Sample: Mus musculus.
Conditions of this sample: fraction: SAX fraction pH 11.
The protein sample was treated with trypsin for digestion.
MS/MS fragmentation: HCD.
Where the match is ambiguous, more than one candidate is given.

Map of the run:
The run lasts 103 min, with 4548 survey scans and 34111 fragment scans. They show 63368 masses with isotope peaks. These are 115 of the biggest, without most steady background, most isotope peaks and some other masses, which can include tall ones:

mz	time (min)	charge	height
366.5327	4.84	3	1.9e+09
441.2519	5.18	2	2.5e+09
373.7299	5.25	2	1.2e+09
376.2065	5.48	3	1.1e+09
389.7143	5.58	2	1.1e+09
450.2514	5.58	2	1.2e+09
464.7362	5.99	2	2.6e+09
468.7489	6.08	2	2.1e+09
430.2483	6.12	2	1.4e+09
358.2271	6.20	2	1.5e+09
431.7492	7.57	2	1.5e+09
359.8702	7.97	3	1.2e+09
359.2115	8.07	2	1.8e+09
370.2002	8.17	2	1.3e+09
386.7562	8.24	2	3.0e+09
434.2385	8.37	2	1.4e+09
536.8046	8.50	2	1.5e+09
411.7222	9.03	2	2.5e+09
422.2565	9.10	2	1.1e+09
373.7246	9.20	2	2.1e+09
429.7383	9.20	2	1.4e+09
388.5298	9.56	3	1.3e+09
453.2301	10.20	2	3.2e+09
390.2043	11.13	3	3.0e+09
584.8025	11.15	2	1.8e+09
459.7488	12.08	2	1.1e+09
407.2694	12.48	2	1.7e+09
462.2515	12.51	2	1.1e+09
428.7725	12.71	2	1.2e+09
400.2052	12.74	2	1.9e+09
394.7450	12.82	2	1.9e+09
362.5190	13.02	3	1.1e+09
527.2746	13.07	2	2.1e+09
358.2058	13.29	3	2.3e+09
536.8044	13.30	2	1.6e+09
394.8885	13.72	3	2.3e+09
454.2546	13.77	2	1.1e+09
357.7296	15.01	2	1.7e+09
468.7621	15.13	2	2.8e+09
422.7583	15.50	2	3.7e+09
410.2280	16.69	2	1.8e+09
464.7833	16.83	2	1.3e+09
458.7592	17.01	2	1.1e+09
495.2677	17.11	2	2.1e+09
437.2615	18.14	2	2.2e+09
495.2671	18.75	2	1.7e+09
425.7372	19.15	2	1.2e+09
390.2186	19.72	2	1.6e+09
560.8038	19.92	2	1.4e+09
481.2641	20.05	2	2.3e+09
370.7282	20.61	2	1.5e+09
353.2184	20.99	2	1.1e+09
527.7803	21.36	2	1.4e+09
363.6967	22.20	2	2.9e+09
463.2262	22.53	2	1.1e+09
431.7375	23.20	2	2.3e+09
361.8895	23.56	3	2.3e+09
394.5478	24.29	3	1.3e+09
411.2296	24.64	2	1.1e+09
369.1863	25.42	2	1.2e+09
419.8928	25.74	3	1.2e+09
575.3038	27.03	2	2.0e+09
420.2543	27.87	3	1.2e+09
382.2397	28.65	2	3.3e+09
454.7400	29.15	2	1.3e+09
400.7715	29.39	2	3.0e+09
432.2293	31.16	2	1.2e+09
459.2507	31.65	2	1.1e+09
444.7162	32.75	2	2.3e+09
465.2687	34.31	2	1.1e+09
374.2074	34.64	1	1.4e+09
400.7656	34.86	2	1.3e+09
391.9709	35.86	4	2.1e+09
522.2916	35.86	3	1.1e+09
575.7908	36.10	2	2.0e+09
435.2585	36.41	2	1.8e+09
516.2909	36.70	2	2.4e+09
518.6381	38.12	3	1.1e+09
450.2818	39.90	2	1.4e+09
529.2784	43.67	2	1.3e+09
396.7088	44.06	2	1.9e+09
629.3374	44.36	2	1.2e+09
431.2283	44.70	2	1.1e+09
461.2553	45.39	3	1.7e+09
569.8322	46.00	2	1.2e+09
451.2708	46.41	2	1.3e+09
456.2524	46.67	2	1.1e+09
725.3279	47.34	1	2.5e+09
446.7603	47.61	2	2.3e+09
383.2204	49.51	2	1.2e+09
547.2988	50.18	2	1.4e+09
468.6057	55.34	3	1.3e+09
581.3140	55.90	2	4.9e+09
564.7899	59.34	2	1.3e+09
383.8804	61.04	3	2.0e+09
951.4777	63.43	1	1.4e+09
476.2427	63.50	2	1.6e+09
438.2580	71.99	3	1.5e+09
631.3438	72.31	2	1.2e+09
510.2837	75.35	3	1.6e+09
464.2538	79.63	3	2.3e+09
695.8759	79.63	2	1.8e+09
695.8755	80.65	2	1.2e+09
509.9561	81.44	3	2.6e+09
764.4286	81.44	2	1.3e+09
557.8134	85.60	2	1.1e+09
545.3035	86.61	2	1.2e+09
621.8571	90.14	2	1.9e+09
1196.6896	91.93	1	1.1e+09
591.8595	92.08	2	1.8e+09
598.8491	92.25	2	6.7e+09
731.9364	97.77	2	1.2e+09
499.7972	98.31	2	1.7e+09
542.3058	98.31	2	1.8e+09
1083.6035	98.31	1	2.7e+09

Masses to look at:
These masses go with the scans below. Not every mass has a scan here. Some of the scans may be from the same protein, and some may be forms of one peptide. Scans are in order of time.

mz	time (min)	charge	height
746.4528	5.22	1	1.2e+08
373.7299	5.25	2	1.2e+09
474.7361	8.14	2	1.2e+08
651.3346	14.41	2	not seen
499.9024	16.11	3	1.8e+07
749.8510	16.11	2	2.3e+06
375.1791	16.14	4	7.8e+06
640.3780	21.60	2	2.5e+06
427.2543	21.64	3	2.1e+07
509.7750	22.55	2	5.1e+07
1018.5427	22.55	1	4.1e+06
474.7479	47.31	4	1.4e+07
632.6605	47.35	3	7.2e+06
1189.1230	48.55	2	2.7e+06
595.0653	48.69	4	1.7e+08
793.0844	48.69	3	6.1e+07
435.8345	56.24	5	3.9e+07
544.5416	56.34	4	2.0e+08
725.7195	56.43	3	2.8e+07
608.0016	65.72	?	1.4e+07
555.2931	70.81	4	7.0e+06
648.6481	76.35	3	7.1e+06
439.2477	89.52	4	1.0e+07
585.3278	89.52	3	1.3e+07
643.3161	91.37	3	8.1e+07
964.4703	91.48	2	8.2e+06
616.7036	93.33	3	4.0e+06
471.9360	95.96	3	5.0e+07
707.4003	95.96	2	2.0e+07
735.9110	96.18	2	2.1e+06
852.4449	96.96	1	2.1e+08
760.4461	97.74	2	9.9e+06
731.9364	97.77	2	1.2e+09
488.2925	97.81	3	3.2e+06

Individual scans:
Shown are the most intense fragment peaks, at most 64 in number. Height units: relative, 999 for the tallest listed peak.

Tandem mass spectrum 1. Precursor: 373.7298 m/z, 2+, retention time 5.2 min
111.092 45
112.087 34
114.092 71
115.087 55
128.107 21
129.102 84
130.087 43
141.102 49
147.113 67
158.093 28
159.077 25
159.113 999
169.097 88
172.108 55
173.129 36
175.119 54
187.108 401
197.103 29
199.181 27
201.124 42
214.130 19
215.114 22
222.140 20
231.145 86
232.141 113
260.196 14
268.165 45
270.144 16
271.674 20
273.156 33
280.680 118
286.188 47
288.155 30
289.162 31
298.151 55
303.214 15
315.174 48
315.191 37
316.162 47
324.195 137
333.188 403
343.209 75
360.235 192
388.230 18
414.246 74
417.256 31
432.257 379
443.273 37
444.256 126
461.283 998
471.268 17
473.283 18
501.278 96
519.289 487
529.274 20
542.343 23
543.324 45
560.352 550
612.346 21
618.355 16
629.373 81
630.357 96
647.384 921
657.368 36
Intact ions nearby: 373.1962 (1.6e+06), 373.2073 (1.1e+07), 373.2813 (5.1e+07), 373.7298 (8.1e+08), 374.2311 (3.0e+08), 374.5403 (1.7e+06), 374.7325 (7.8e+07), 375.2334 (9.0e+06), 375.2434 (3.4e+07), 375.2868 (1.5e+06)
Peak identities: y1 at 147.113 | y2 at 303.214 | y3 at 360.235 | y4 at 461.283 | y4^2+ at 231.145 | y5 at 560.352 | y5^2+ at 280.680 | y6 at 647.384 | y6^2+ at 324.195 | b2 at 187.108 | y1-H2O at 129.102 | y1-NH3 at 130.087 | y2-NH3 at 286.188 | y3-NH3 at 343.209 | y4-H2O at 443.273 | y4-NH3 at 444.256 | y4-H2O^2+ at 222.140 | y5-H2O at 542.343 | y5-NH3 at 543.324 | y5-H2O^2+ at 271.674 | y6-H2O at 629.373 | y6-NH3 at 630.357 | y6-H2O^2+ at 315.191 | b2-H2O at 169.097 | b3-H2O at 268.165 | a2 at 159.113 | int. TG at 159.077 | int. VT-CO at 173.129 | int. VT at 201.124 | int. GR at 214.130 | int. SVT-H2O at 270.144 | int. SVT at 288.155 | int. VTGR at 414.246 | immonium R-NH3 at 112.087
Leading candidate: VSVTGRK, secure
Source protein: Triokinase/FMN cyclase (Tkfc, Q8VC30)

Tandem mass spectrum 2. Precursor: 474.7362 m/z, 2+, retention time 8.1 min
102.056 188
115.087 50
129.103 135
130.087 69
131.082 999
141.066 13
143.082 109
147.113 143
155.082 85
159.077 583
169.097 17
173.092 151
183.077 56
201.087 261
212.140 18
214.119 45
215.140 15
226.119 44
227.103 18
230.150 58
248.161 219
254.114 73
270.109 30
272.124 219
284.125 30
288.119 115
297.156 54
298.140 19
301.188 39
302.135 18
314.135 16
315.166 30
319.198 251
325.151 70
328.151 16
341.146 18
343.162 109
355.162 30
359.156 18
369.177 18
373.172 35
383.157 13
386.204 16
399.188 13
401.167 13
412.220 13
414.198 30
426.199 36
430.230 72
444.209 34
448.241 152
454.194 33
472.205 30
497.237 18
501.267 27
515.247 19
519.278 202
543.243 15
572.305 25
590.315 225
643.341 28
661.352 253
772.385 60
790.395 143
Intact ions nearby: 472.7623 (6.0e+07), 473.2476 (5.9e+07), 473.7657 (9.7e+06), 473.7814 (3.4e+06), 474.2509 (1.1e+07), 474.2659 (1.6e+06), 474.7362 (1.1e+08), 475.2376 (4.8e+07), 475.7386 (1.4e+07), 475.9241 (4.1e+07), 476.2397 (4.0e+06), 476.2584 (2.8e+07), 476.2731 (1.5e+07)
Peak identities: y1 at 147.113 | y2 at 248.161 | y3 at 319.198 | y4 at 448.241 | y5 at 519.278 | y6 at 590.315 | y7 at 661.352 | y8 at 790.395 | b2 at 159.077 | b3 at 288.119 | b4 at 359.156 | y1-H2O at 129.103 | y1-NH3 at 130.087 | y2-H2O at 230.150 | y3-H2O at 301.188 | y4-H2O at 430.230 | y5-H2O at 501.267 | y6-H2O at 572.305 | y7-H2O at 643.341 | y8-H2O at 772.385 | b2-H2O at 141.066 | b3-H2O at 270.109 | b4-H2O at 341.146 | a2 at 131.082 | int. AA-CO at 115.087 | int. AA at 143.082 | int. AT-H2O at 155.082 | int. AT at 173.092 | int. AE-H2O at 183.077 | int. AE at 201.087 | int. AAA at 214.119 | int. AEA-H2O at 254.114 | int. AEA at 272.124 | int. EAT-H2O at 284.125 | int. EAT at 302.135 | int. AEAA at 343.162 | int. AEAT at 373.172 | immonium E at 102.056
Leading candidate: SAEAAAEATK, secure
Source protein: Triokinase/FMN cyclase (Tkfc, Q8VC30)

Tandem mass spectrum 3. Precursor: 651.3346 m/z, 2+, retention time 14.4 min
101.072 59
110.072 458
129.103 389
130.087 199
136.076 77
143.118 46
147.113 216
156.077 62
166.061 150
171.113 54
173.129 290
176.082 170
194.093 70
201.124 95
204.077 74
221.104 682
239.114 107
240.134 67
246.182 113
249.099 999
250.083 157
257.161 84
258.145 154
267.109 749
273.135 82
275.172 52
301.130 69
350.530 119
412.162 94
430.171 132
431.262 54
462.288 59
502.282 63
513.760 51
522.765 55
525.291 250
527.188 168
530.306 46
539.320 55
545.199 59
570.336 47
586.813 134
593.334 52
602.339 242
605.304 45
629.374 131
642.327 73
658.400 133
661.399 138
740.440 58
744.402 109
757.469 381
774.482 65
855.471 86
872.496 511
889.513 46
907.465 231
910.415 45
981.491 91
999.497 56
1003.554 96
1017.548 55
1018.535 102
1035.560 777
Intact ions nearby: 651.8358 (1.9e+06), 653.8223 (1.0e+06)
Peak identities: y1 at 147.113 | y2 at 275.172 | y4 at 431.262 | y6 at 658.400 | y7 at 757.469 | y8 at 872.496 | y9 at 1035.560 | y10^2+ at 586.813 | b2 at 267.109 | b3 at 430.171 | b4 at 545.199 | y1-H2O at 129.103 | y1-NH3 at 130.087 | y2-H2O at 257.161 | y2-NH3 at 258.145 | y5-NH3 at 570.336 | y7-NH3 at 740.440 | y8-NH3 at 855.471 | y9-H2O at 1017.548 | y9-NH3 at 1018.535 | b2-H2O at 249.099 | b3-H2O at 412.162 | b4-H2O at 527.188 | b8-H2O at 910.415 | a2 at 239.114 | p-H2O^2+ at 642.327 | int. VA-CO at 143.118 | int. VA at 171.113 | int. HY-CO at 273.135 | int. HY at 301.130 | immonium Q at 101.072 | immonium H at 110.072 | immonium Y at 136.076
Leading candidate: EHYDVARGVQK, secure
Source protein: ATP synthase F(1) complex catalytic subunit beta, mitochondrial (Atp5f1b, P56480)

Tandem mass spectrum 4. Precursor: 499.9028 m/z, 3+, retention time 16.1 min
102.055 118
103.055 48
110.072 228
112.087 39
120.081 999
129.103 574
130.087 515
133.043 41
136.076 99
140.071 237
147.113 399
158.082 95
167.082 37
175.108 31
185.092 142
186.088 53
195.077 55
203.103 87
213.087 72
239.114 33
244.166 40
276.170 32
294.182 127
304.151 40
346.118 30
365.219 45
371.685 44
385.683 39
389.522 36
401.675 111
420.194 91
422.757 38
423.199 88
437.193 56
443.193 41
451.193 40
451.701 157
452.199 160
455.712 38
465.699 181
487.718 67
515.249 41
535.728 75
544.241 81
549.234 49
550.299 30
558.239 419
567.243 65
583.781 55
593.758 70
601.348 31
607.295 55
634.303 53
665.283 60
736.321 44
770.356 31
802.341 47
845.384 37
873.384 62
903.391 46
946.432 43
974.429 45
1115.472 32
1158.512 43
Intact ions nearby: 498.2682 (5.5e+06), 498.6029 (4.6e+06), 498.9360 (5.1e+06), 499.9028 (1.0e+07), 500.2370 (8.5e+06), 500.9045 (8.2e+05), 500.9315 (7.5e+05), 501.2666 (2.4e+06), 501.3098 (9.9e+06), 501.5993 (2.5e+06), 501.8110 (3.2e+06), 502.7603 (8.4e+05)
Peak identities: y1 at 147.113 | y2 at 294.182 | y3 at 365.219 | y5 at 550.299 | y8^2+ at 515.249 | y9^2+ at 583.781 | y9^3+ at 389.522 | y10^2+ at 634.303 | b9^2+ at 567.243 | y1-H2O at 129.103 | y1-NH3 at 130.087 | y2-H2O at 276.170 | b2-H2O at 213.087 | b4-H2O at 451.193 | b5-H2O at 607.295 | b6-H2O at 770.356 | b6-H2O^2+ at 385.683 | b7-H2O^2+ at 465.699 | b9-H2O at 1115.472 | b9-H2O^2+ at 558.239 | b10-H2O^2+ at 593.758 | a1 at 102.055 | a2 at 203.103 | a3 at 304.151 | int. AN at 186.088 | int. TH at 239.114 | int. C[Carbamidomethyl]AN at 346.118 | immonium H at 110.072 | immonium R-NH3 at 112.087 | immonium F at 120.081 | immonium C(cam) at 133.043 | immonium Y at 136.076
Leading candidate: ETTHRYC[Carbamidomethyl]ANAFK, secure
Source protein: ATP-binding cassette sub-family E member 1 (Abce1, P61222)

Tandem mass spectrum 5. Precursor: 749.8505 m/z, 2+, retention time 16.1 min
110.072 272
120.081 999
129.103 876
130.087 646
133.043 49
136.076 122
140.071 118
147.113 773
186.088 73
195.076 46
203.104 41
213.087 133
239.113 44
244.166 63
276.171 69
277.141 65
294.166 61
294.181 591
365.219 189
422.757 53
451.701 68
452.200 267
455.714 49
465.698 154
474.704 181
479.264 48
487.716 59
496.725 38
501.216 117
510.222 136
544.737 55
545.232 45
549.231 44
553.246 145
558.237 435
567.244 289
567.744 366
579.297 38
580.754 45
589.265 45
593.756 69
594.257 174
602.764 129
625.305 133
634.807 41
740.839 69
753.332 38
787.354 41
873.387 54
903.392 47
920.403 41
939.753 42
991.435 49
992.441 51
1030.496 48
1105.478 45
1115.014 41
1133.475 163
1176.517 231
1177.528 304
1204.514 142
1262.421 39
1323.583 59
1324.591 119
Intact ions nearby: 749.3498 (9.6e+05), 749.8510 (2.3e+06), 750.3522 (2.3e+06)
Peak identities: y1 at 147.113 | y2 at 294.181 | y3 at 365.219 | y4 at 479.264 | y7 at 873.387 | b5 at 625.305 | b7^2+ at 474.704 | b8^2+ at 510.222 | b9 at 1133.475 | b9^2+ at 567.244 | b10 at 1204.514 | b10^2+ at 602.764 | y1-H2O at 129.103 | y1-NH3 at 130.087 | y2-H2O at 276.171 | b2-H2O at 213.087 | b7-H2O^2+ at 465.698 | b8-H2O^2+ at 501.216 | b9-H2O^2+ at 558.237 | b10-H2O^2+ at 593.756 | a2 at 203.104 | a9 at 1105.478 | a10 at 1176.517 | p-NH3^2+ at 740.839 | int. AN at 186.088 | int. TH at 239.113 | int. HR at 294.166 | immonium H at 110.072 | immonium F at 120.081 | immonium C(cam) at 133.043 | immonium Y at 136.076 | b9^2+ isotope at 567.744 | b10-H2O^2+ isotope at 594.257 | a10 isotope at 1177.528
Leading candidate: ETTHRYC[Carbamidomethyl]ANAFK as its M+1 isotope, secure
Source protein: ATP-binding cassette sub-family E member 1 (Abce1, P61222)

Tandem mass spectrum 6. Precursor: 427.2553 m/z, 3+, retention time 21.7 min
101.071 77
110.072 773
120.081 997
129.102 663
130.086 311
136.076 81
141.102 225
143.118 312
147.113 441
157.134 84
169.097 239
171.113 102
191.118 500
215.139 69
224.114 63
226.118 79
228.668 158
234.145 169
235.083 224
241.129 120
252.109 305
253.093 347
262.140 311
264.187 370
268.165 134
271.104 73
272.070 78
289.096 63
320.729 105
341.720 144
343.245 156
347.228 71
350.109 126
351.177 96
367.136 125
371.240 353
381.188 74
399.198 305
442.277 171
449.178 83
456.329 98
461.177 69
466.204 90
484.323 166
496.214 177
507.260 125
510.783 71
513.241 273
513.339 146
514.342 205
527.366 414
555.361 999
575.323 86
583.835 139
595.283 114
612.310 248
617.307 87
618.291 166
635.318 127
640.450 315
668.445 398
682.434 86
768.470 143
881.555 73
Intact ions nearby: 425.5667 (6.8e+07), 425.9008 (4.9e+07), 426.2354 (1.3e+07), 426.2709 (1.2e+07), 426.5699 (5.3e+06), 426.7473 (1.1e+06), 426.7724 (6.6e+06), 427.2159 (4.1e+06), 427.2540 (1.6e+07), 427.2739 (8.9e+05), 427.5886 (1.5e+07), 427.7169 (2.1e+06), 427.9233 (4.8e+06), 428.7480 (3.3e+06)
Peak identities: y1 at 147.113 | y2 at 262.140 | y3 at 399.198 | y4 at 513.241 | y5 at 612.310 | y10^2+ at 583.835 | b2 at 215.139 | b3 at 371.240 | b4 at 484.323 | b5 at 555.361 | b6 at 668.445 | b8 at 881.555 | y1-H2O at 129.102 | y1-NH3 at 130.086 | y3-H2O at 381.188 | y4-NH3 at 496.214 | y5-NH3 at 595.283 | y10-NH3^2+ at 575.323 | a3 at 343.245 | a4 at 456.329 | a5 at 527.366 | a6 at 640.450 | int. VNH at 351.177 | int. NHD at 367.136 | int. TRIA at 442.277 | int. VNHD at 466.204 | immonium H at 110.072
Leading candidate: LTRIAIVNHDK, secure
Source protein: ATP-binding cassette sub-family E member 1 (Abce1, P61222)

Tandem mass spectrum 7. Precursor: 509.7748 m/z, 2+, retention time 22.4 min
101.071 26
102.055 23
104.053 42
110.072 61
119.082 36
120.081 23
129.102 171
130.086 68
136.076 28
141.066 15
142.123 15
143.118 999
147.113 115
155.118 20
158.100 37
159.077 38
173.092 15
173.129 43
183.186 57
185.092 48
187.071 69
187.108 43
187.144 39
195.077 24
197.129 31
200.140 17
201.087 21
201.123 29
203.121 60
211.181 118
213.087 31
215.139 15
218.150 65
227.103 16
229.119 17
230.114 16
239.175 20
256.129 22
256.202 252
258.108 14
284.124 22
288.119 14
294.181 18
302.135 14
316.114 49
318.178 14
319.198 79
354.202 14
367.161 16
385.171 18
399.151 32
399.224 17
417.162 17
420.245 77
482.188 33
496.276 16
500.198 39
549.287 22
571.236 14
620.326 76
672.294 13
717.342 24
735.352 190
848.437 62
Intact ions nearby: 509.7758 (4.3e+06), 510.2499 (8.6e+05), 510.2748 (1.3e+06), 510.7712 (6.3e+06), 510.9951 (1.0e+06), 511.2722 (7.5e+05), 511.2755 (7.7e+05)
Peak identities: y1 at 147.113 | y2 at 218.150 | y3 at 319.198 | y4 at 420.245 | y5 at 549.287 | y6 at 620.326 | y7 at 735.352 | y8 at 848.437 | b3 at 399.224 | y1-H2O at 129.102 | y1-NH3 at 130.086 | y2-H2O at 200.140 | y2-NH3 at 201.123 | y7-H2O at 717.342 | a1 at 143.118 | a2 at 256.202 | int. DA-CO at 159.077 | int. TA at 173.092 | int. DA at 187.071 | int. AE at 201.087 | int. ID at 229.119 | int. AET-H2O at 284.124 | int. AET at 302.135 | int. DAE at 316.114 | int. DAET at 417.162 | immonium E at 102.055
Leading candidate: [Carbamidomethyl]-LIDAETTAK, probable
Source protein: Triokinase/FMN cyclase (Tkfc, Q8VC30)

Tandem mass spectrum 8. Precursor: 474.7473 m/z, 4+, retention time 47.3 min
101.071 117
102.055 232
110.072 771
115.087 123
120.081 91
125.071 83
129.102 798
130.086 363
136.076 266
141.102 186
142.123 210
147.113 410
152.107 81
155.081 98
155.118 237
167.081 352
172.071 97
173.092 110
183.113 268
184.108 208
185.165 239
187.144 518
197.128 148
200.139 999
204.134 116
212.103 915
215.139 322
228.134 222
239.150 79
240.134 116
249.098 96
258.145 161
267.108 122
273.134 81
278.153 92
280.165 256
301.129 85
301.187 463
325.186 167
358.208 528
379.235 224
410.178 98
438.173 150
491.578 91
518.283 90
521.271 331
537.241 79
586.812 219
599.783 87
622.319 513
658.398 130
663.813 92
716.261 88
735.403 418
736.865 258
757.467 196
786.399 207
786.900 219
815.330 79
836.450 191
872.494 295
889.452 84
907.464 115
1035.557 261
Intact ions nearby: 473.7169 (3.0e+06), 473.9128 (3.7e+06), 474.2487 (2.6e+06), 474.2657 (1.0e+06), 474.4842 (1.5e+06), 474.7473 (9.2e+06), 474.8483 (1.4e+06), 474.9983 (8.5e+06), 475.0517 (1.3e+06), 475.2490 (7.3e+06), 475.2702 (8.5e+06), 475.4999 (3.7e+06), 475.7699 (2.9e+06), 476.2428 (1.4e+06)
Against scan 3, the neutral mass is about 594.31 Da heavier. Shared peaks include scan 3's y1, y6, y7, y8, y9 and y10^2+.
Peak identities: y1 at 147.113 | y6 at 658.398 | y7 at 757.467 | y7^2+ at 379.235 | y8 at 872.494 | y9 at 1035.557 | y9^2+ at 518.283 | y10^2+ at 586.812 | y13^2+ at 736.865 | y13^3+ at 491.578 | y14^2+ at 786.399 | b2 at 212.103 | b3 at 325.186 | y1-H2O at 129.102 | y1-NH3 at 130.086 | y2-NH3 at 258.145 | a2 at 184.108 | int. GNEH at 438.173 | immonium Q at 101.071 | immonium E at 102.055 | immonium H at 110.072 | immonium Y at 136.076 | y14^2+ isotope at 786.900
Leading candidate: PNIVGNEHYDVARGVQK, secure
Source protein: ATP synthase F(1) complex catalytic subunit beta, mitochondrial (Atp5f1b, P56480)

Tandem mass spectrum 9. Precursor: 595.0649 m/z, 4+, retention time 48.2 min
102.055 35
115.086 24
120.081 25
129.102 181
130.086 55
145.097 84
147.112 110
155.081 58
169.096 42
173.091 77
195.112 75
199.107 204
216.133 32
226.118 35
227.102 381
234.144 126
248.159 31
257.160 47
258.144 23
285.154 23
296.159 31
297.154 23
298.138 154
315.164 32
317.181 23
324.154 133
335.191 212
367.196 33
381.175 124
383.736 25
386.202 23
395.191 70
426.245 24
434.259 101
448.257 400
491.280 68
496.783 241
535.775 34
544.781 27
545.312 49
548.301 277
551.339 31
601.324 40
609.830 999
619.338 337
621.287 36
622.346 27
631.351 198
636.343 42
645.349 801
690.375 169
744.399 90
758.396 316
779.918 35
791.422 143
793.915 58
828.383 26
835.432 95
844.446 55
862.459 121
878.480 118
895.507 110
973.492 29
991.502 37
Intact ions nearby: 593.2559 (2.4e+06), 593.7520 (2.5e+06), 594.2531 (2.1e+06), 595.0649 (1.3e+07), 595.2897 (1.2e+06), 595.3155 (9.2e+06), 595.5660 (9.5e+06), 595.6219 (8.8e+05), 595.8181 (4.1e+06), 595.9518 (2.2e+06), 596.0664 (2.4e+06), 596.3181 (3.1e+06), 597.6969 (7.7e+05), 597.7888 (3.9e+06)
Peak identities: y1 at 147.112 | y2 at 234.144 | y3 at 335.191 | y4 at 434.259 | y5 at 491.280 | y6 at 548.301 | y7 at 619.338 | y8 at 690.375 | y9 at 791.422 | y10 at 862.459 | y11 at 991.502 | y12^2+ at 544.781 | b7^2+ at 383.736 | b8 at 895.507 | b8^2+ at 448.257 | b9^2+ at 496.783 | b10^2+ at 545.312 | b11^2+ at 609.830 | b12^2+ at 645.349 | b14^2+ at 758.396 | b15^2+ at 793.915 | y1-H2O at 129.102 | y1-NH3 at 130.086 | y2-H2O at 216.133 | y3-H2O at 317.181 | y7-H2O at 601.324 | y11-H2O at 973.492 | y12-H2O^2+ at 535.775 | b5-NH3 at 551.339 | b8-NH3 at 878.480 | b12-H2O^2+ at 636.343 | b16-H2O^2+ at 835.432 | int. AT-CO at 145.097 | int. AT-H2O at 155.081 | int. AP at 169.096 | int. AT at 173.091 | int. PP at 195.112 | int. PT at 199.107 | int. EP at 227.102 | int. GVT at 258.144 | int. AGGV at 285.154 | int. PEA at 298.138 | int. ATAA at 315.164 | int. EPP at 324.154 | int. PPEA at 395.191 | int. PPEAPE at 621.287 | immonium E at 102.055
Leading candidate: RIRAAPTEPPEAPEATAAGGVTSK, secure
Source protein: Triokinase/FMN cyclase (Tkfc, Q8VC30)

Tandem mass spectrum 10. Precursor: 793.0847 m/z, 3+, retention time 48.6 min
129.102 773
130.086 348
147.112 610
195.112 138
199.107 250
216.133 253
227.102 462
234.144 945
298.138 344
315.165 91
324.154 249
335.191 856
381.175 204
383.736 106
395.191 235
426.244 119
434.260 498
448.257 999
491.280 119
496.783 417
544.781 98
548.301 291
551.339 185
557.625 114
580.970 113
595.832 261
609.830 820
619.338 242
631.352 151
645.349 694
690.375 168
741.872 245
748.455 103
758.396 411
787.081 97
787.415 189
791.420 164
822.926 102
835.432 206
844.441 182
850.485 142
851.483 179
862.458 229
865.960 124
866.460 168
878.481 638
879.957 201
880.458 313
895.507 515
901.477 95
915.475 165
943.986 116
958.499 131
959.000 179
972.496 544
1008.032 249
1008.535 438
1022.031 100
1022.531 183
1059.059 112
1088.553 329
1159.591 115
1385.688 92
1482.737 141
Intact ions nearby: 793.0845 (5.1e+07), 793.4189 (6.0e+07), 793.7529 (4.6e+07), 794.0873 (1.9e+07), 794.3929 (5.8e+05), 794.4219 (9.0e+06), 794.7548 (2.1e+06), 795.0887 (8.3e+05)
The same neutral mass as scan 9, at another charge and at about the same time. Recurring here: scan 9's y4, y5, y6, y7, y8, y9, y10 and y12^2+.
Peak identities: y1 at 147.112 | y2 at 234.144 | y3 at 335.191 | y4 at 434.260 | y5 at 491.280 | y6 at 548.301 | y7 at 619.338 | y8 at 690.375 | y9 at 791.420 | y10 at 862.458 | y12 at 1088.553 | y12^2+ at 544.781 | y13 at 1159.591 | y15 at 1385.688 | y16 at 1482.737 | y16^2+ at 741.872 | b7^2+ at 383.736 | b8 at 895.507 | b8^2+ at 448.257 | b9^2+ at 496.783 | b11^2+ at 609.830 | b12^2+ at 645.349 | b14^2+ at 758.396 | b16^2+ at 844.441 | b17^2+ at 879.957 | b18^2+ at 915.475 | b19^2+ at 943.986 | b20^2+ at 972.496 | b21^2+ at 1022.031 | y1-H2O at 129.102 | y1-NH3 at 130.086 | y2-H2O at 216.133 | b5-NH3 at 551.339 | b7-H2O at 748.455 | b8-NH3 at 878.481 | b16-H2O^2+ at 835.432 | p-H2O^3+ at 787.081 | p-NH3^3+ at 787.415 | int. PP at 195.112 | int. PT at 199.107 | int. EP at 227.102 | int. PEA at 298.138 | int. ATAA at 315.165 | int. EPP at 324.154 | int. PPEA at 395.191 | b17^2+ isotope at 880.458 | b21^2+ isotope at 1022.531
Leading candidate: RIRAAPTEPPEAPEATAAGGVTSK, secure
Source protein: Triokinase/FMN cyclase (Tkfc, Q8VC30)

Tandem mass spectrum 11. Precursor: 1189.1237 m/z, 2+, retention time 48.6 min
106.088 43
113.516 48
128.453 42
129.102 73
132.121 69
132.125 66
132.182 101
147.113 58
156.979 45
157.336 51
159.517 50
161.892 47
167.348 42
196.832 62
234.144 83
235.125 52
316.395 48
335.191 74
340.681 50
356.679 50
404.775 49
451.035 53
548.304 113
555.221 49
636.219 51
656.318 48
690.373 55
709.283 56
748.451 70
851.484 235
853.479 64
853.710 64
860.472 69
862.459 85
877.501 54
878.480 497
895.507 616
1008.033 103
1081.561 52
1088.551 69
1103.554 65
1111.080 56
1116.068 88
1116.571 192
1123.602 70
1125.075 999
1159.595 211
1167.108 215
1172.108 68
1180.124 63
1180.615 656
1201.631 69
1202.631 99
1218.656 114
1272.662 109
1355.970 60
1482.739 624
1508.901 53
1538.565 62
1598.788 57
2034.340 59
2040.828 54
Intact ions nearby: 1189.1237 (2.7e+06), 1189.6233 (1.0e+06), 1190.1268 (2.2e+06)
Same neutral mass as scan 10, in a different charge state and at about the same time. The peaks in common include that scan's y2, y3, y6, y8, y10, y12, y13 and y16.
Peak identities: y1 at 147.113 | y2 at 234.144 | y3 at 335.191 | y6 at 548.304 | y8 at 690.373 | y10 at 862.459 | y12 at 1088.551 | y13 at 1159.595 | y16 at 1482.739 | y23^2+ at 1111.080 | b8 at 895.507 | b11 at 1218.656 | b23^2+ at 1116.068 | y1-H2O at 129.102 | b7-H2O at 748.451 | b8-H2O at 877.501 | b8-NH3 at 878.480 | b11-NH3 at 1201.631 | b12-NH3 at 1272.662 | p-H2O^2+ at 1180.124 | p-NH3^2+ at 1180.615 | b23^2+ isotope at 1116.571 | b11-NH3 isotope at 1202.631
Leading candidate: RIRAAPTEPPEAPEATAAGGVTSK, probable
Source protein: Triokinase/FMN cyclase (Tkfc, Q8VC30)

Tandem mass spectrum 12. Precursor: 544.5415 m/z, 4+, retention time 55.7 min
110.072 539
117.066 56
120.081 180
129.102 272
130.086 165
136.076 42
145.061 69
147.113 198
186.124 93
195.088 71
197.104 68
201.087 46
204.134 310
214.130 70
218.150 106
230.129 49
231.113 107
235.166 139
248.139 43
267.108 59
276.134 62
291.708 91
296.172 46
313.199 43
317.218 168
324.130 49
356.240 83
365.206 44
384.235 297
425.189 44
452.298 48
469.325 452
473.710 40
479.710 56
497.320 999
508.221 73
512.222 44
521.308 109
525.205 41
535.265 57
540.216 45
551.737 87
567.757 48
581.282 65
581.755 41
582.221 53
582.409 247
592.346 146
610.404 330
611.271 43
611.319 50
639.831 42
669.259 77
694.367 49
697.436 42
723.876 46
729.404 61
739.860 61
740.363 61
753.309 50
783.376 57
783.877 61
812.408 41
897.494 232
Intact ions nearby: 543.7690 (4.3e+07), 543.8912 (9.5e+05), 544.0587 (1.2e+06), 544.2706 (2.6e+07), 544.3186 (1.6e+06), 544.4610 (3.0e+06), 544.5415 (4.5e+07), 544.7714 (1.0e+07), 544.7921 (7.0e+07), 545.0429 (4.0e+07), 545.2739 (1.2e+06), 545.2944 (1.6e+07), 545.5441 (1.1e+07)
Peak identities: y1 at 147.113 | y2 at 204.134 | y3 at 317.218 | y5 at 521.308 | y6 at 592.346 | y7 at 729.404 | y7^2+ at 365.206 | y9 at 897.494 | y16^2+ at 739.860 | y17^2+ at 783.376 | b2 at 214.130 | b3 at 313.199 | b4 at 384.235 | b5 at 497.320 | b6 at 610.404 | b7 at 697.436 | b14^2+ at 639.831 | b16^2+ at 723.876 | y1-H2O at 129.102 | y1-NH3 at 130.086 | y2-H2O at 186.124 | b2-NH3 at 197.104 | b3-NH3 at 296.172 | a4 at 356.240 | a5 at 469.325 | a6 at 582.409 | int. SG-CO at 117.066 | int. SG at 145.061 | int. GH at 195.088 | int. HE at 267.108 | int. AGF at 276.134 | int. GHE at 324.130 | int. PAHAGF at 581.282 | immonium H at 110.072 | immonium F at 120.081 | y16^2+ isotope at 740.363 | y17^2+ isotope at 783.877
Leading candidate: GRVALLSGGGSGHEPAHAGFIGK, secure
Source protein: Triokinase/FMN cyclase (Tkfc, Q8VC30)

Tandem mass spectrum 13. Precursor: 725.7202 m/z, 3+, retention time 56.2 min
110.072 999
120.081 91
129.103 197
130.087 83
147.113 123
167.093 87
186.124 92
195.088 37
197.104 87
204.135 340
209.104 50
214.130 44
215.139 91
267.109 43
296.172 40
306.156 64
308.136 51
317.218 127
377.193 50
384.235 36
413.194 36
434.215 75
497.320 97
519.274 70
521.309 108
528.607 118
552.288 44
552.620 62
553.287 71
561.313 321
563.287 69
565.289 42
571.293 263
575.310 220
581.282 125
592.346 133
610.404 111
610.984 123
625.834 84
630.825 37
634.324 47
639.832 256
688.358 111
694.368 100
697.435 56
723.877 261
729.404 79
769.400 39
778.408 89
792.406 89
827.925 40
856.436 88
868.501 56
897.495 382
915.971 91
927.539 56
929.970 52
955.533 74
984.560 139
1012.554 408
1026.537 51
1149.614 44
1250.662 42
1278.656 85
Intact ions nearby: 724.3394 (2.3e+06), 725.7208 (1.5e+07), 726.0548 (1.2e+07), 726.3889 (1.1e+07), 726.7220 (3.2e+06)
The same neutral mass as scan 12, at another charge. Shared peaks include scan 12's b16^2+, y1, y2, y3, y5, y6, y7 and y9.
Peak identities: y1 at 147.113 | y2 at 204.135 | y3 at 317.218 | y5 at 521.309 | y6 at 592.346 | y7 at 729.404 | y9 at 897.495 | y10 at 1026.537 | b2 at 214.130 | b4 at 384.235 | b5 at 497.320 | b6 at 610.404 | b7 at 697.435 | b10 at 868.501 | b11 at 955.533 | b12 at 1012.554 | b13 at 1149.614 | b13^2+ at 575.310 | b14 at 1278.656 | b14^2+ at 639.832 | b15^2+ at 688.358 | b16^2+ at 723.877 | b17^2+ at 792.406 | b18^2+ at 827.925 | b19^2+ at 856.436 | b20^2+ at 929.970 | y1-H2O at 129.103 | y1-NH3 at 130.087 | y2-H2O at 186.124 | b2-NH3 at 197.104 | b3-NH3 at 296.172 | b14-H2O^2+ at 630.825 | a11 at 927.539 | a12 at 984.560 | a14 at 1250.662 | int. GH-CO at 167.093 | int. GH at 195.088 | int. AH at 209.104 | int. HE at 267.109 | int. PAH at 306.156 | int. PAHA at 377.193 | int. HAGF at 413.194 | int. PAHAG at 434.215 | int. PAHAGF at 581.282 | immonium H at 110.072 | immonium F at 120.081
Leading candidate: GRVALLSGGGSGHEPAHAGFIGK, secure
Source protein: Triokinase/FMN cyclase (Tkfc, Q8VC30)

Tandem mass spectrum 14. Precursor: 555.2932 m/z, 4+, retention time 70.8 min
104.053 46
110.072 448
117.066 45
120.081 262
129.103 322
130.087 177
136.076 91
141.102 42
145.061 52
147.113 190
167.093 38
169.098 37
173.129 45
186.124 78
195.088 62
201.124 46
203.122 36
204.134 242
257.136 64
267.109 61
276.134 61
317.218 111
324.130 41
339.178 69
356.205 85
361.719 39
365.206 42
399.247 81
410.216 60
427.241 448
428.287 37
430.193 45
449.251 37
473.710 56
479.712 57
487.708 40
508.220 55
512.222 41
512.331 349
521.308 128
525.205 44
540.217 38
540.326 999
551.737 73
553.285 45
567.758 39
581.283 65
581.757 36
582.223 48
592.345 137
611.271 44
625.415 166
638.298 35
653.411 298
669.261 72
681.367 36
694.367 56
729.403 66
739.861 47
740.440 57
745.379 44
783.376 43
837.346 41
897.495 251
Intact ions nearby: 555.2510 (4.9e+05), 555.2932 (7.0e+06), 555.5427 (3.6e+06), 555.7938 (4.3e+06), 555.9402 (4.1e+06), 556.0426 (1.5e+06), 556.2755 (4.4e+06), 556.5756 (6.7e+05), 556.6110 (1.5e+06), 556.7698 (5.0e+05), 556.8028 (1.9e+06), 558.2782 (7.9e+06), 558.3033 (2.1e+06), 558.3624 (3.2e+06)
Relative to scan 13, this peptide measures about 43.00 Da heavier. Shared peaks include that scan's y1, y2, y3, y5, y6, y7 and y9. Moved by the same mass: that scan's b2 to 257.136, b4 to 427.241, b5 to 540.326, b6 to 653.411, b7 to 740.440.
Peak identities: y1 at 147.113 | y2 at 204.134 | y3 at 317.218 | y5 at 521.308 | y6 at 592.345 | y7 at 729.403 | y7^2+ at 365.206 | y9 at 897.495 | y9^2+ at 449.251 | y16^2+ at 739.861 | y17^2+ at 783.376 | b2 at 257.136 | b3 at 356.205 | b4 at 427.241 | b5 at 540.326 | b6 at 653.411 | b7 at 740.440 | b16^2+ at 745.379 | y1-H2O at 129.103 | y1-NH3 at 130.087 | y2-H2O at 186.124 | b3-NH3 at 339.178 | b4-NH3 at 410.216 | b7-H2O^2+ at 361.719 | a4 at 399.247 | a5 at 512.331 | a6 at 625.415 | int. SG-CO at 117.066 | int. PA-CO at 141.102 | int. SG at 145.061 | int. GH-CO at 167.093 | int. PA at 169.098 | int. LS-CO at 173.129 | int. GH at 195.088 | int. LS at 201.124 | int. HE at 267.109 | int. AGF at 276.134 | int. GHE at 324.130 | int. PAHAGF at 581.283 | immonium H at 110.072 | immonium F at 120.081
Leading candidate: [Carbamyl]-GRVALLSGGGSGHEPAHAGFIGK, probable
Source protein: Triokinase/FMN cyclase (Tkfc, Q8VC30)

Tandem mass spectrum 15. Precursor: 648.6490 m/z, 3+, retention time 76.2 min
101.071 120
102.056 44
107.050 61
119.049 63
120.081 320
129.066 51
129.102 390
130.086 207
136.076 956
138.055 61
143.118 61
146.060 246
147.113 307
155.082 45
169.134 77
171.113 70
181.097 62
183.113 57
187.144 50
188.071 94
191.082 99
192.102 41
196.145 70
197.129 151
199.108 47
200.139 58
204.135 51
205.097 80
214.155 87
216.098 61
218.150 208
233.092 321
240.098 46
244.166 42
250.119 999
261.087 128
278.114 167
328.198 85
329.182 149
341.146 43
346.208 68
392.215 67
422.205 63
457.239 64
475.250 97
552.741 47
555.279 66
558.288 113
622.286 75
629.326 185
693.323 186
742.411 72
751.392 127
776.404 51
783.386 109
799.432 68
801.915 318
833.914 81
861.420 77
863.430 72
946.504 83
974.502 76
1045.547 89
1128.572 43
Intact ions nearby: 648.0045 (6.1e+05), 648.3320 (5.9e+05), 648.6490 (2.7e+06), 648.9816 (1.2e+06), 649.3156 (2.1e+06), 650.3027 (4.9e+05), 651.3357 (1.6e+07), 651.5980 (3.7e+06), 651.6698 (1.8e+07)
Peak identities: y1 at 147.113 | y2 at 218.150 | y3 at 346.208 | y4 at 475.250 | y5 at 622.286 | y6 at 693.323 | y8 at 863.430 | y14^2+ at 783.386 | y15^2+ at 833.914 | b2 at 278.114 | y1-H2O at 129.102 | y1-NH3 at 130.086 | y2-H2O at 200.139 | y3-H2O at 328.198 | y3-NH3 at 329.182 | y4-H2O at 457.239 | y5-CH4SO at 558.288 | y6-CH4SO at 629.326 | y7-CH4SO at 742.411 | y8-CH4SO at 799.432 | y9-CH4SO at 946.504 | y14-CH4SO^2+ at 751.392 | y15-CH4SO^2+ at 801.915 | b2-NH3 at 261.087 | a2 at 250.119 | int. GL-CO at 143.118 | int. GL at 171.113 | int. FG at 205.097 | immonium Q at 101.071 | immonium E at 102.056 | immonium F at 120.081 | immonium Y at 136.076
Leading candidate: NYTGDRLNFGLAM[Oxidation]EQAK, secure
Source protein: Triokinase/FMN cyclase (Tkfc, Q8VC30)

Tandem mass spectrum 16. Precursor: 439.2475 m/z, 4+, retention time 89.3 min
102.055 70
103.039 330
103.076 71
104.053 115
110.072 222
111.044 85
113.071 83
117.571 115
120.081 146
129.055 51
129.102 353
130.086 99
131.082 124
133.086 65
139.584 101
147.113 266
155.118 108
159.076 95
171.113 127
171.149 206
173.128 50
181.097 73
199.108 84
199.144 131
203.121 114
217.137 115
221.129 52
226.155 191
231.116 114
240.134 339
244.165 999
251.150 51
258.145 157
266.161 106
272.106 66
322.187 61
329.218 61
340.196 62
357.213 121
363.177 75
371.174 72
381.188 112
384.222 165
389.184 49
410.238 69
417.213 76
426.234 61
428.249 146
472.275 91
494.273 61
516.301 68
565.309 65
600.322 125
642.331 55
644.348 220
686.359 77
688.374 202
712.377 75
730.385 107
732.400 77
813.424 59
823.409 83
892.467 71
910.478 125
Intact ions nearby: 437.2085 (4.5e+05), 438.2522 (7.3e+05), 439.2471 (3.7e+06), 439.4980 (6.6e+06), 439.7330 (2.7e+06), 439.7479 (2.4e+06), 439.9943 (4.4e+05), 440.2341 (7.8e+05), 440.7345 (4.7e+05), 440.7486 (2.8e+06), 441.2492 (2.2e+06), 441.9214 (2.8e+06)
Peak identities: y1 at 147.113 | y2 at 244.165 | b2 at 159.076 | b3 at 258.145 | b4 at 357.213 | y1-H2O at 129.102 | y1-NH3 at 130.086 | y2-H2O at 226.155 | b3-H2O at 240.134 | a2 at 131.082 | a4 at 329.218 | int. ALH at 322.187 | int. HKD at 381.188 | int. PTFA at 417.213 | int. LHKD at 494.273 | immonium M at 104.053 | immonium H at 110.072 | immonium F at 120.081
Leading candidate: GTVVMIPTFALHKDPK, probable
Source protein: Cytochrome P450 3A13 (Cyp3a13, Q64464)

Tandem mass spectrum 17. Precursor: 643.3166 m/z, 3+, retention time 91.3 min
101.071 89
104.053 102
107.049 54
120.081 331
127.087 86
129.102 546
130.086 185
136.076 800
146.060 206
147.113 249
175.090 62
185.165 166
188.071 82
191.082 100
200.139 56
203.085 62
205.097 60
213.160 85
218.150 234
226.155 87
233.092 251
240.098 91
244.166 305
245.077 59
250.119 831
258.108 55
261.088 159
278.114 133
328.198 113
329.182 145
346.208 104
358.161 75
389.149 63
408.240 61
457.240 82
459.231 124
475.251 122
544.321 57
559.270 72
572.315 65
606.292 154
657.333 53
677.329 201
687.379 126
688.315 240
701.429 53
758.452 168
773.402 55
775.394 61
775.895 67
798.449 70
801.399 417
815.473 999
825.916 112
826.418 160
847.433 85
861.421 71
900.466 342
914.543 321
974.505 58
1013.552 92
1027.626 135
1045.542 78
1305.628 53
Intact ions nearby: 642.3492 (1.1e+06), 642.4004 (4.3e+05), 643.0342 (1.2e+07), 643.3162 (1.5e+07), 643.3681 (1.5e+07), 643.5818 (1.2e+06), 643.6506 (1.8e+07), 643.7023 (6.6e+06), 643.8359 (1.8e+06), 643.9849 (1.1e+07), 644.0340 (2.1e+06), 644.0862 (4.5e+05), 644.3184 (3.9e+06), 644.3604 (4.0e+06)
Compared with scan 15, this peptide measures about 16.00 Da lighter. The peaks in common include scan 15's b2, y1, y2, y3 and y4. Moved by the same mass, divided by the ion's charge: that scan's y5 to 606.292, y6 to 677.329, y8 to 847.433, y14^2+ to 775.394, y15^2+ to 825.916.
Peak identities: y1 at 147.113 | y2 at 218.150 | y3 at 346.208 | y4 at 475.251 | y5 at 606.292 | y6 at 677.329 | y8 at 847.433 | y14^2+ at 775.394 | y15^2+ at 825.916 | b2 at 278.114 | y1-H2O at 129.102 | y1-NH3 at 130.086 | y2-H2O at 200.139 | y3-H2O at 328.198 | y3-NH3 at 329.182 | y4-H2O at 457.240 | b2-NH3 at 261.088 | b12-NH3 at 1305.628 | a2 at 250.119 | int. MEQ at 389.149 | immonium Q at 101.071 | immonium M at 104.053 | immonium F at 120.081 | immonium Y at 136.076 | y14^2+ isotope at 775.895 | y15^2+ isotope at 826.418
Leading candidate: NYTGDRLNFGLAMEQAK, secure
Source protein: Triokinase/FMN cyclase (Tkfc, Q8VC30)
Likely interfering peptide: KSDIDEIVLVGGSTRIPK, 3+, precursor 643.03. Ions: y2 at 244.166 | b5 at 559.270 | b6 at 688.315 | y6 at 701.429 | y7 at 758.452 | b7 at 801.399 | y8 at 815.473 | b8 at 900.466 | y9 at 914.543 | b9 at 1013.552 | y10 at 1027.626

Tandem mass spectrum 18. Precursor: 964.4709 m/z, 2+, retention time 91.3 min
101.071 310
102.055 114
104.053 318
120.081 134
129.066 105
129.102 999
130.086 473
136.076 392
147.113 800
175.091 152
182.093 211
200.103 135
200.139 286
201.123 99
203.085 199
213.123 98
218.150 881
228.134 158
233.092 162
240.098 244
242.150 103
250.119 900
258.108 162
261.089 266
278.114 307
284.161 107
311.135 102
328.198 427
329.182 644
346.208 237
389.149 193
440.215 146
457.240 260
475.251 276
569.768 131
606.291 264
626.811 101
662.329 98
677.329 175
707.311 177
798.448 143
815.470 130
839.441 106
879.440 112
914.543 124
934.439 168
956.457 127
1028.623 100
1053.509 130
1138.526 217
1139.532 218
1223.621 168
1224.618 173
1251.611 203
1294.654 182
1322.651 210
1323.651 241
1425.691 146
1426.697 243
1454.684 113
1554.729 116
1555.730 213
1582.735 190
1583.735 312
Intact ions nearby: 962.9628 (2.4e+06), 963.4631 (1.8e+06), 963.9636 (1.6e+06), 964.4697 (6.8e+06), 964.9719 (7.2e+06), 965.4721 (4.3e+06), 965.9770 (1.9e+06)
Same neutral mass as scan 17, in a different charge state and at about the same time. The peaks in common include scan 17's b2, y1, y2, y3, y4, y5 and y6.
Peak identities: y1 at 147.113 | y2 at 218.150 | y3 at 346.208 | y4 at 475.251 | y5 at 606.291 | y6 at 677.329 | b2 at 278.114 | b6 at 707.311 | b8 at 934.439 | b10 at 1138.526 | b10^2+ at 569.768 | b11 at 1251.611 | b12 at 1322.651 | b14 at 1582.735 | y1-H2O at 129.102 | y1-NH3 at 130.086 | y2-H2O at 200.139 | y2-NH3 at 201.123 | y3-H2O at 328.198 | y3-NH3 at 329.182 | y4-H2O at 457.240 | b2-NH3 at 261.089 | a2 at 250.119 | a11 at 1223.621 | a12 at 1294.654 | a14 at 1554.729 | int. AM-CO at 175.091 | int. QA at 200.103 | int. AM at 203.085 | int. LN at 228.134 | int. EQ-H2O at 240.098 | int. GLA at 242.150 | int. EQ at 258.108 | int. MEQ at 389.149 | immonium Q at 101.071 | immonium E at 102.055 | immonium M at 104.053 | immonium F at 120.081 | immonium Y at 136.076 | b10 isotope at 1139.532 | a11 isotope at 1224.618 | b12 isotope at 1323.651 | a14 isotope at 1555.730 | b14 isotope at 1583.735
Leading candidate: NYTGDRLNFGLAMEQAK, secure
Source protein: Triokinase/FMN cyclase (Tkfc, Q8VC30)

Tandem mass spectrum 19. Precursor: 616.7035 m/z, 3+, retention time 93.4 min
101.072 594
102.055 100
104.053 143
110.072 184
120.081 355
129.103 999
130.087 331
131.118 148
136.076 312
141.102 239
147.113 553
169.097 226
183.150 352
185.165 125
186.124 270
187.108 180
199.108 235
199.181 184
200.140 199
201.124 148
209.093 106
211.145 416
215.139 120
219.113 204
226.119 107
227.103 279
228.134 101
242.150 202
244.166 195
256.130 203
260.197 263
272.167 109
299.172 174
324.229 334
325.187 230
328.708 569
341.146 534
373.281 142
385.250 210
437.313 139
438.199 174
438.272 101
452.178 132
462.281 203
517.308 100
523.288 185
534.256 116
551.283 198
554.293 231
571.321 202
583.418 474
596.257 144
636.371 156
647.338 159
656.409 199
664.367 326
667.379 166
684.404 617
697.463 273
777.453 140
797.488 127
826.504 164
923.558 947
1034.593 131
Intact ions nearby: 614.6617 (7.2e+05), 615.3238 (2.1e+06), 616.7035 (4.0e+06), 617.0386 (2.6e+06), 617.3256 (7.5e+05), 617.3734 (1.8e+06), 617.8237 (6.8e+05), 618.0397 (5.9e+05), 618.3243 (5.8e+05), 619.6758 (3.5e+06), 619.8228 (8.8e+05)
Peak identities: y1 at 147.113 | y2 at 260.197 | y3 at 373.281 | y5 at 583.418 | y6 at 697.463 | y7 at 826.504 | y8 at 923.558 | y8^2+ at 462.281 | b5 at 571.321 | b6 at 684.404 | b7 at 797.488 | y1-H2O at 129.103 | y1-NH3 at 130.087 | y9-NH3 at 1034.593 | y9-H2O^2+ at 517.308 | b5-NH3 at 554.293 | b6-NH3 at 667.379 | a6 at 656.409 | int. QGL at 299.172 | int. PLL at 324.229 | int. NPL at 325.187 | int. PEN at 341.146 | int. PLLL at 437.313 | int. PENP at 438.199 | int. NPLL at 438.272 | int. PENPL at 551.283 | int. PENPLL at 664.367 | immonium Q at 101.072 | immonium E at 102.055
Leading candidate: [Carbamidomethyl]-LSKQGLLQPENPLLLK, uncertain; else LSK[Carbamidomethyl]QGLLQPENPLLLK, outside chance
Source protein: Cytochrome P450 3A13 (Cyp3a13, Q64464), if the peptide is right

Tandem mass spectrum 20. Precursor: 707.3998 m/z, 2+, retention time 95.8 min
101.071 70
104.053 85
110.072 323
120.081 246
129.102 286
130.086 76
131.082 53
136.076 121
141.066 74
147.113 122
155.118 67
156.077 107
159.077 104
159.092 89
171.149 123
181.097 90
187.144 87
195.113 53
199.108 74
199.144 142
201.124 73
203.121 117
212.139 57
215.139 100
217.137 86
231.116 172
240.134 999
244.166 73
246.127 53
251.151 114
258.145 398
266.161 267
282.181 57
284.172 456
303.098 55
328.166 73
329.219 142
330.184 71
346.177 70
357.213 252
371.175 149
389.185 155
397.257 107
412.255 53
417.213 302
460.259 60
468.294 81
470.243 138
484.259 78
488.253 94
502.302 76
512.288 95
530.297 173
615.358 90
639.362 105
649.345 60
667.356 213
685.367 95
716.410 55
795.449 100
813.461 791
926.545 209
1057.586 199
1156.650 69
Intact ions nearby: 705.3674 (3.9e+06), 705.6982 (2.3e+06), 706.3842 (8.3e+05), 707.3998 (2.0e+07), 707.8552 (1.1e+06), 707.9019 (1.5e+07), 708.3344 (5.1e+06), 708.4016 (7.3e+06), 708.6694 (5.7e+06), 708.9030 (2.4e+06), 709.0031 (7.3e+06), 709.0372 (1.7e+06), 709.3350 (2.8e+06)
Against scan 16, this peptide measures about 340.18 Da lighter. The peaks in common include that scan's b2, b3, b4 and y1.
Peak identities: y1 at 147.113 | y2 at 284.172 | y3 at 397.257 | y4 at 468.294 | y5 at 615.358 | y6 at 716.410 | y7 at 813.461 | y8 at 926.545 | y9 at 1057.586 | y10 at 1156.650 | b2 at 159.077 | b3 at 258.145 | b4 at 357.213 | b5 at 488.253 | y1-H2O at 129.102 | y1-NH3 at 130.086 | y2-H2O at 266.161 | y7-H2O at 795.449 | b2-H2O at 141.066 | b3-H2O at 240.134 | b5-H2O at 470.243 | a2 at 131.082 | a4 at 329.219 | a5 at 460.259 | int. VV-CO at 171.149 | int. PT-H2O at 181.097 | int. PT at 199.108 | int. VV at 199.144 | int. TV at 201.124 | int. VM-CO at 203.121 | int. VM at 231.116 | int. LH at 251.151 | int. PTF-H2O at 328.166 | int. VVM at 330.184 | int. PTF at 346.177 | int. PTFA at 417.213 | int. PTFAL at 530.297 | int. PTFALH at 667.356 | immonium M at 104.053 | immonium H at 110.072 | immonium F at 120.081
Leading candidate: GTVVMIPTFALHK, secure
Source protein: Cytochrome P450 3A13 (Cyp3a13, Q64464)

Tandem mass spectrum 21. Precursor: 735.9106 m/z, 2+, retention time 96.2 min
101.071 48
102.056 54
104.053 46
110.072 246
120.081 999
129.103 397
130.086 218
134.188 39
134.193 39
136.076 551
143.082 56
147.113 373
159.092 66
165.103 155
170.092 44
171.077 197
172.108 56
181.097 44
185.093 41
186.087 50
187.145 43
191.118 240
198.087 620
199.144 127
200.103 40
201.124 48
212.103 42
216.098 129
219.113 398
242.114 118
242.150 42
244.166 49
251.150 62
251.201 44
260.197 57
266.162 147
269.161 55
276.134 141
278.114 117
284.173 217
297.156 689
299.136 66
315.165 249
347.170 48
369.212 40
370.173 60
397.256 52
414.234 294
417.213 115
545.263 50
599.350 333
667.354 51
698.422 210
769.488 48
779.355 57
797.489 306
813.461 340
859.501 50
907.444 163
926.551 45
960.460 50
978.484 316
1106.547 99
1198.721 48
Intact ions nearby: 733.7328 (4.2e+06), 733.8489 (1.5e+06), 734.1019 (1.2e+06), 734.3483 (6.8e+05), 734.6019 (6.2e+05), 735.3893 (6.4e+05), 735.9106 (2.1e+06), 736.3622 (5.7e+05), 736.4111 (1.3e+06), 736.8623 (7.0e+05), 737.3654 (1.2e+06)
Compared with scan 20, this peptide measures about 57.02 Da heavier. Recurring here: that scan's y1, y2, y3, y7 and y8. Shifted by that mass: scan 20's b2 to 216.098, b3 to 315.165, b4 to 414.234.
Peak identities: y1 at 147.113 | y2 at 284.173 | y3 at 397.256 | y7 at 813.461 | y8 at 926.551 | b2 at 216.098 | b3 at 315.165 | b4 at 414.234 | y1-H2O at 129.103 | y1-NH3 at 130.086 | y2-H2O at 266.162 | b2-H2O at 198.087 | b3-H2O at 297.156 | int. FA-CO at 191.118 | int. VV at 199.144 | int. TV at 201.124 | int. FA at 219.113 | int. LH at 251.150 | int. PTFA at 417.213 | int. PTFALH at 667.354 | immonium M at 104.053 | immonium H at 110.072 | immonium F at 120.081
Leading candidate: [Carbamidomethyl]-GTVVMIPTFALHK, favoured
Source protein: Cytochrome P450 3A13 (Cyp3a13, Q64464), if the peptide is right

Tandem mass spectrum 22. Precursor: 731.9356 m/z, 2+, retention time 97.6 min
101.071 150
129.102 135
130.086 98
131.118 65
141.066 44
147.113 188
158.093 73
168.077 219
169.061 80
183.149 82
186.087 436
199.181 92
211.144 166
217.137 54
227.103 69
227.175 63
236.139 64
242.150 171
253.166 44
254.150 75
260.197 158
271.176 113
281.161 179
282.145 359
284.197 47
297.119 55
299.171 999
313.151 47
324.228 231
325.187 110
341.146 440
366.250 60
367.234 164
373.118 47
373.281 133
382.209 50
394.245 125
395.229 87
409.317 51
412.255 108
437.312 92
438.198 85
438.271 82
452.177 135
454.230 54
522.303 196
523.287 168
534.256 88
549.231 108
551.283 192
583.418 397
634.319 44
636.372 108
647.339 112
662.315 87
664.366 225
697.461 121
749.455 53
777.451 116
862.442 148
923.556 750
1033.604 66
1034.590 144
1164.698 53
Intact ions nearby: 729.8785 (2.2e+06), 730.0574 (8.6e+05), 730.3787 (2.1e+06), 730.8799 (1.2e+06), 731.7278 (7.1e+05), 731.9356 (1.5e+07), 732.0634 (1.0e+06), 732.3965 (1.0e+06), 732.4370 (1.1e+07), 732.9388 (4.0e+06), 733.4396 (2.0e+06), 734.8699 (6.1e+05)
Peak identities: y1 at 147.113 | y2 at 260.197 | y3 at 373.281 | y5 at 583.418 | y6 at 697.461 | y8 at 923.556 | y10 at 1164.698 | b2 at 186.087 | b3 at 299.171 | b4 at 412.255 | y1-H2O at 129.102 | y1-NH3 at 130.086 | y9-H2O at 1033.604 | y9-NH3 at 1034.590 | b2-H2O at 168.077 | b2-NH3 at 169.061 | b3-H2O at 281.161 | b3-NH3 at 282.145 | b4-H2O at 394.245 | b4-NH3 at 395.229 | b5-H2O at 522.303 | b5-NH3 at 523.287 | b8-H2O at 862.442 | a1 at 101.071 | a2 at 158.093 | a3 at 271.176 | int. PL-CO at 183.149 | int. LL-CO at 199.181 | int. PL at 211.144 | int. PE at 227.103 | int. LL at 227.175 | int. LQ at 242.150 | int. GLL at 284.197 | int. PLL at 324.228 | int. NPL at 325.187 | int. PEN at 341.146 | int. PLLL at 437.312 | int. PENP at 438.198 | int. NPLL at 438.271 | int. ENPL at 454.230 | int. PENPL at 551.283 | int. PENPLL at 664.366
Leading candidate: QGLLQPENPLLLK, secure
Source protein: Cytochrome P450 3A13 (Cyp3a13, Q64464)

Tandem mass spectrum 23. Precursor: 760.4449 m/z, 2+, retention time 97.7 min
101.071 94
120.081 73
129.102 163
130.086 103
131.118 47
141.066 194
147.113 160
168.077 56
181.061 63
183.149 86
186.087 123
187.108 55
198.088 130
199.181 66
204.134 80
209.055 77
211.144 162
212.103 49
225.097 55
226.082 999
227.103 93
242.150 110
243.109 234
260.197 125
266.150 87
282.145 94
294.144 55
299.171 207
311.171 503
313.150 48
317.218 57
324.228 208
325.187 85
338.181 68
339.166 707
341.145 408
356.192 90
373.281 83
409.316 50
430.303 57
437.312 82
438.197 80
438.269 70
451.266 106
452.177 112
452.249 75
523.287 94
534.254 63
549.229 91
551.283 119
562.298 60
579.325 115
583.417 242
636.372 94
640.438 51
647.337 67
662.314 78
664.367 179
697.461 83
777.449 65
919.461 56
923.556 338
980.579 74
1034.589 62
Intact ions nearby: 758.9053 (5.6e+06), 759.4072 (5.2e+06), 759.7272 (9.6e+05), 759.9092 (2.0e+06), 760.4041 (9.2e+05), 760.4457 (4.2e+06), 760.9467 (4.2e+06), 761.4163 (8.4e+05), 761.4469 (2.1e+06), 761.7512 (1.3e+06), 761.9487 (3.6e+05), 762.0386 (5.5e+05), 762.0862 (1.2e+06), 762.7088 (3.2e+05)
Peak identities: none made
Leading candidate: no peptide assigned

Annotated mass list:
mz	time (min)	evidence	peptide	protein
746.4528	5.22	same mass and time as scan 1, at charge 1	VSVTGRK	Tkfc
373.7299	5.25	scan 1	VSVTGRK	Tkfc
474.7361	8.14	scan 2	SAEAAAEATK	Tkfc
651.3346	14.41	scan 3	EHYDVARGVQK	Atp5f1b
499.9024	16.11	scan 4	ETTHRYC[Carbamidomethyl]ANAFK	Abce1
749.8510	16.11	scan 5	ETTHRYC[Carbamidomethyl]ANAFK as its M+1 isotope	Abce1
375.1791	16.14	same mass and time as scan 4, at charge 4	ETTHRYC[Carbamidomethyl]ANAFK	Abce1
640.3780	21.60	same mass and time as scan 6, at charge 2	LTRIAIVNHDK	Abce1
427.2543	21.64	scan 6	LTRIAIVNHDK	Abce1
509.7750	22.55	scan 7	[Carbamidomethyl]-LIDAETTAK	Tkfc
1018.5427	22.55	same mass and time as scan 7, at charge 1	[Carbamidomethyl]-LIDAETTAK	Tkfc
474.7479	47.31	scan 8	PNIVGNEHYDVARGVQK	Atp5f1b
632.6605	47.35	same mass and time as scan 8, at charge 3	PNIVGNEHYDVARGVQK	Atp5f1b
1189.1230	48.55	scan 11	RIRAAPTEPPEAPEATAAGGVTSK	Tkfc
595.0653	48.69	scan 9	RIRAAPTEPPEAPEATAAGGVTSK	Tkfc
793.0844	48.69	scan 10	RIRAAPTEPPEAPEATAAGGVTSK	Tkfc
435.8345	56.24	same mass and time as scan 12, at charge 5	GRVALLSGGGSGHEPAHAGFIGK	Tkfc
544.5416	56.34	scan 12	GRVALLSGGGSGHEPAHAGFIGK	Tkfc
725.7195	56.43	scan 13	GRVALLSGGGSGHEPAHAGFIGK	Tkfc
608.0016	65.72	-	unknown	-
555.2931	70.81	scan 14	[Carbamyl]-GRVALLSGGGSGHEPAHAGFIGK	Tkfc
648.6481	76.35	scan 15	NYTGDRLNFGLAM[Oxidation]EQAK	Tkfc
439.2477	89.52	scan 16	GTVVMIPTFALHKDPK	Cyp3a13
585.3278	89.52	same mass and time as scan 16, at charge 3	GTVVMIPTFALHKDPK	Cyp3a13
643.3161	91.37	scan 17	NYTGDRLNFGLAMEQAK	Tkfc
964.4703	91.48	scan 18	NYTGDRLNFGLAMEQAK	Tkfc
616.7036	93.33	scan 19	[Carbamidomethyl]-LSKQGLLQPENPLLLK (uncertain)	Cyp3a13, if the peptide is right
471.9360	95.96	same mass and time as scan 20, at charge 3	GTVVMIPTFALHK	Cyp3a13
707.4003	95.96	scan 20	GTVVMIPTFALHK	Cyp3a13
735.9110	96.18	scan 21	[Carbamidomethyl]-GTVVMIPTFALHK (uncertain)	Cyp3a13, if the peptide is right
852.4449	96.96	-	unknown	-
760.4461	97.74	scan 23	unknown	-
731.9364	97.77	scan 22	QGLLQPENPLLLK	Cyp3a13
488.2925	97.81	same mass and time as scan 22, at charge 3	QGLLQPENPLLLK	Cyp3a13

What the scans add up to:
- Scans 1, 2, 7, 9, 10, 11, 12, 13, 14, 15, 17 and 18: 6 peptides of Triokinase/FMN cyclase (Tkfc, Q8VC30). These scans cover residues 47-69, 110-126, 326-334, 342-372 and 526-535 of its 578 residues.
- Scans 3 and 8: 2 peptides of ATP synthase F(1) complex catalytic subunit beta, mitochondrial (Atp5f1b, P56480). These scans cover residues 410-426 of its 529 residues.
- Scans 4, 5 and 6: 2 peptides of ATP-binding cassette sub-family E member 1 (Abce1, P61222). These scans cover residues 5-15 and 82-93 of its 599 residues.
- Scans 16, 20 and 22: 3 peptides of Cytochrome P450 3A13 (Cyp3a13, Q64464). These scans cover residues 391-406 and 480-492 of its 503 residues. Scans 19 and 21 may belong here too.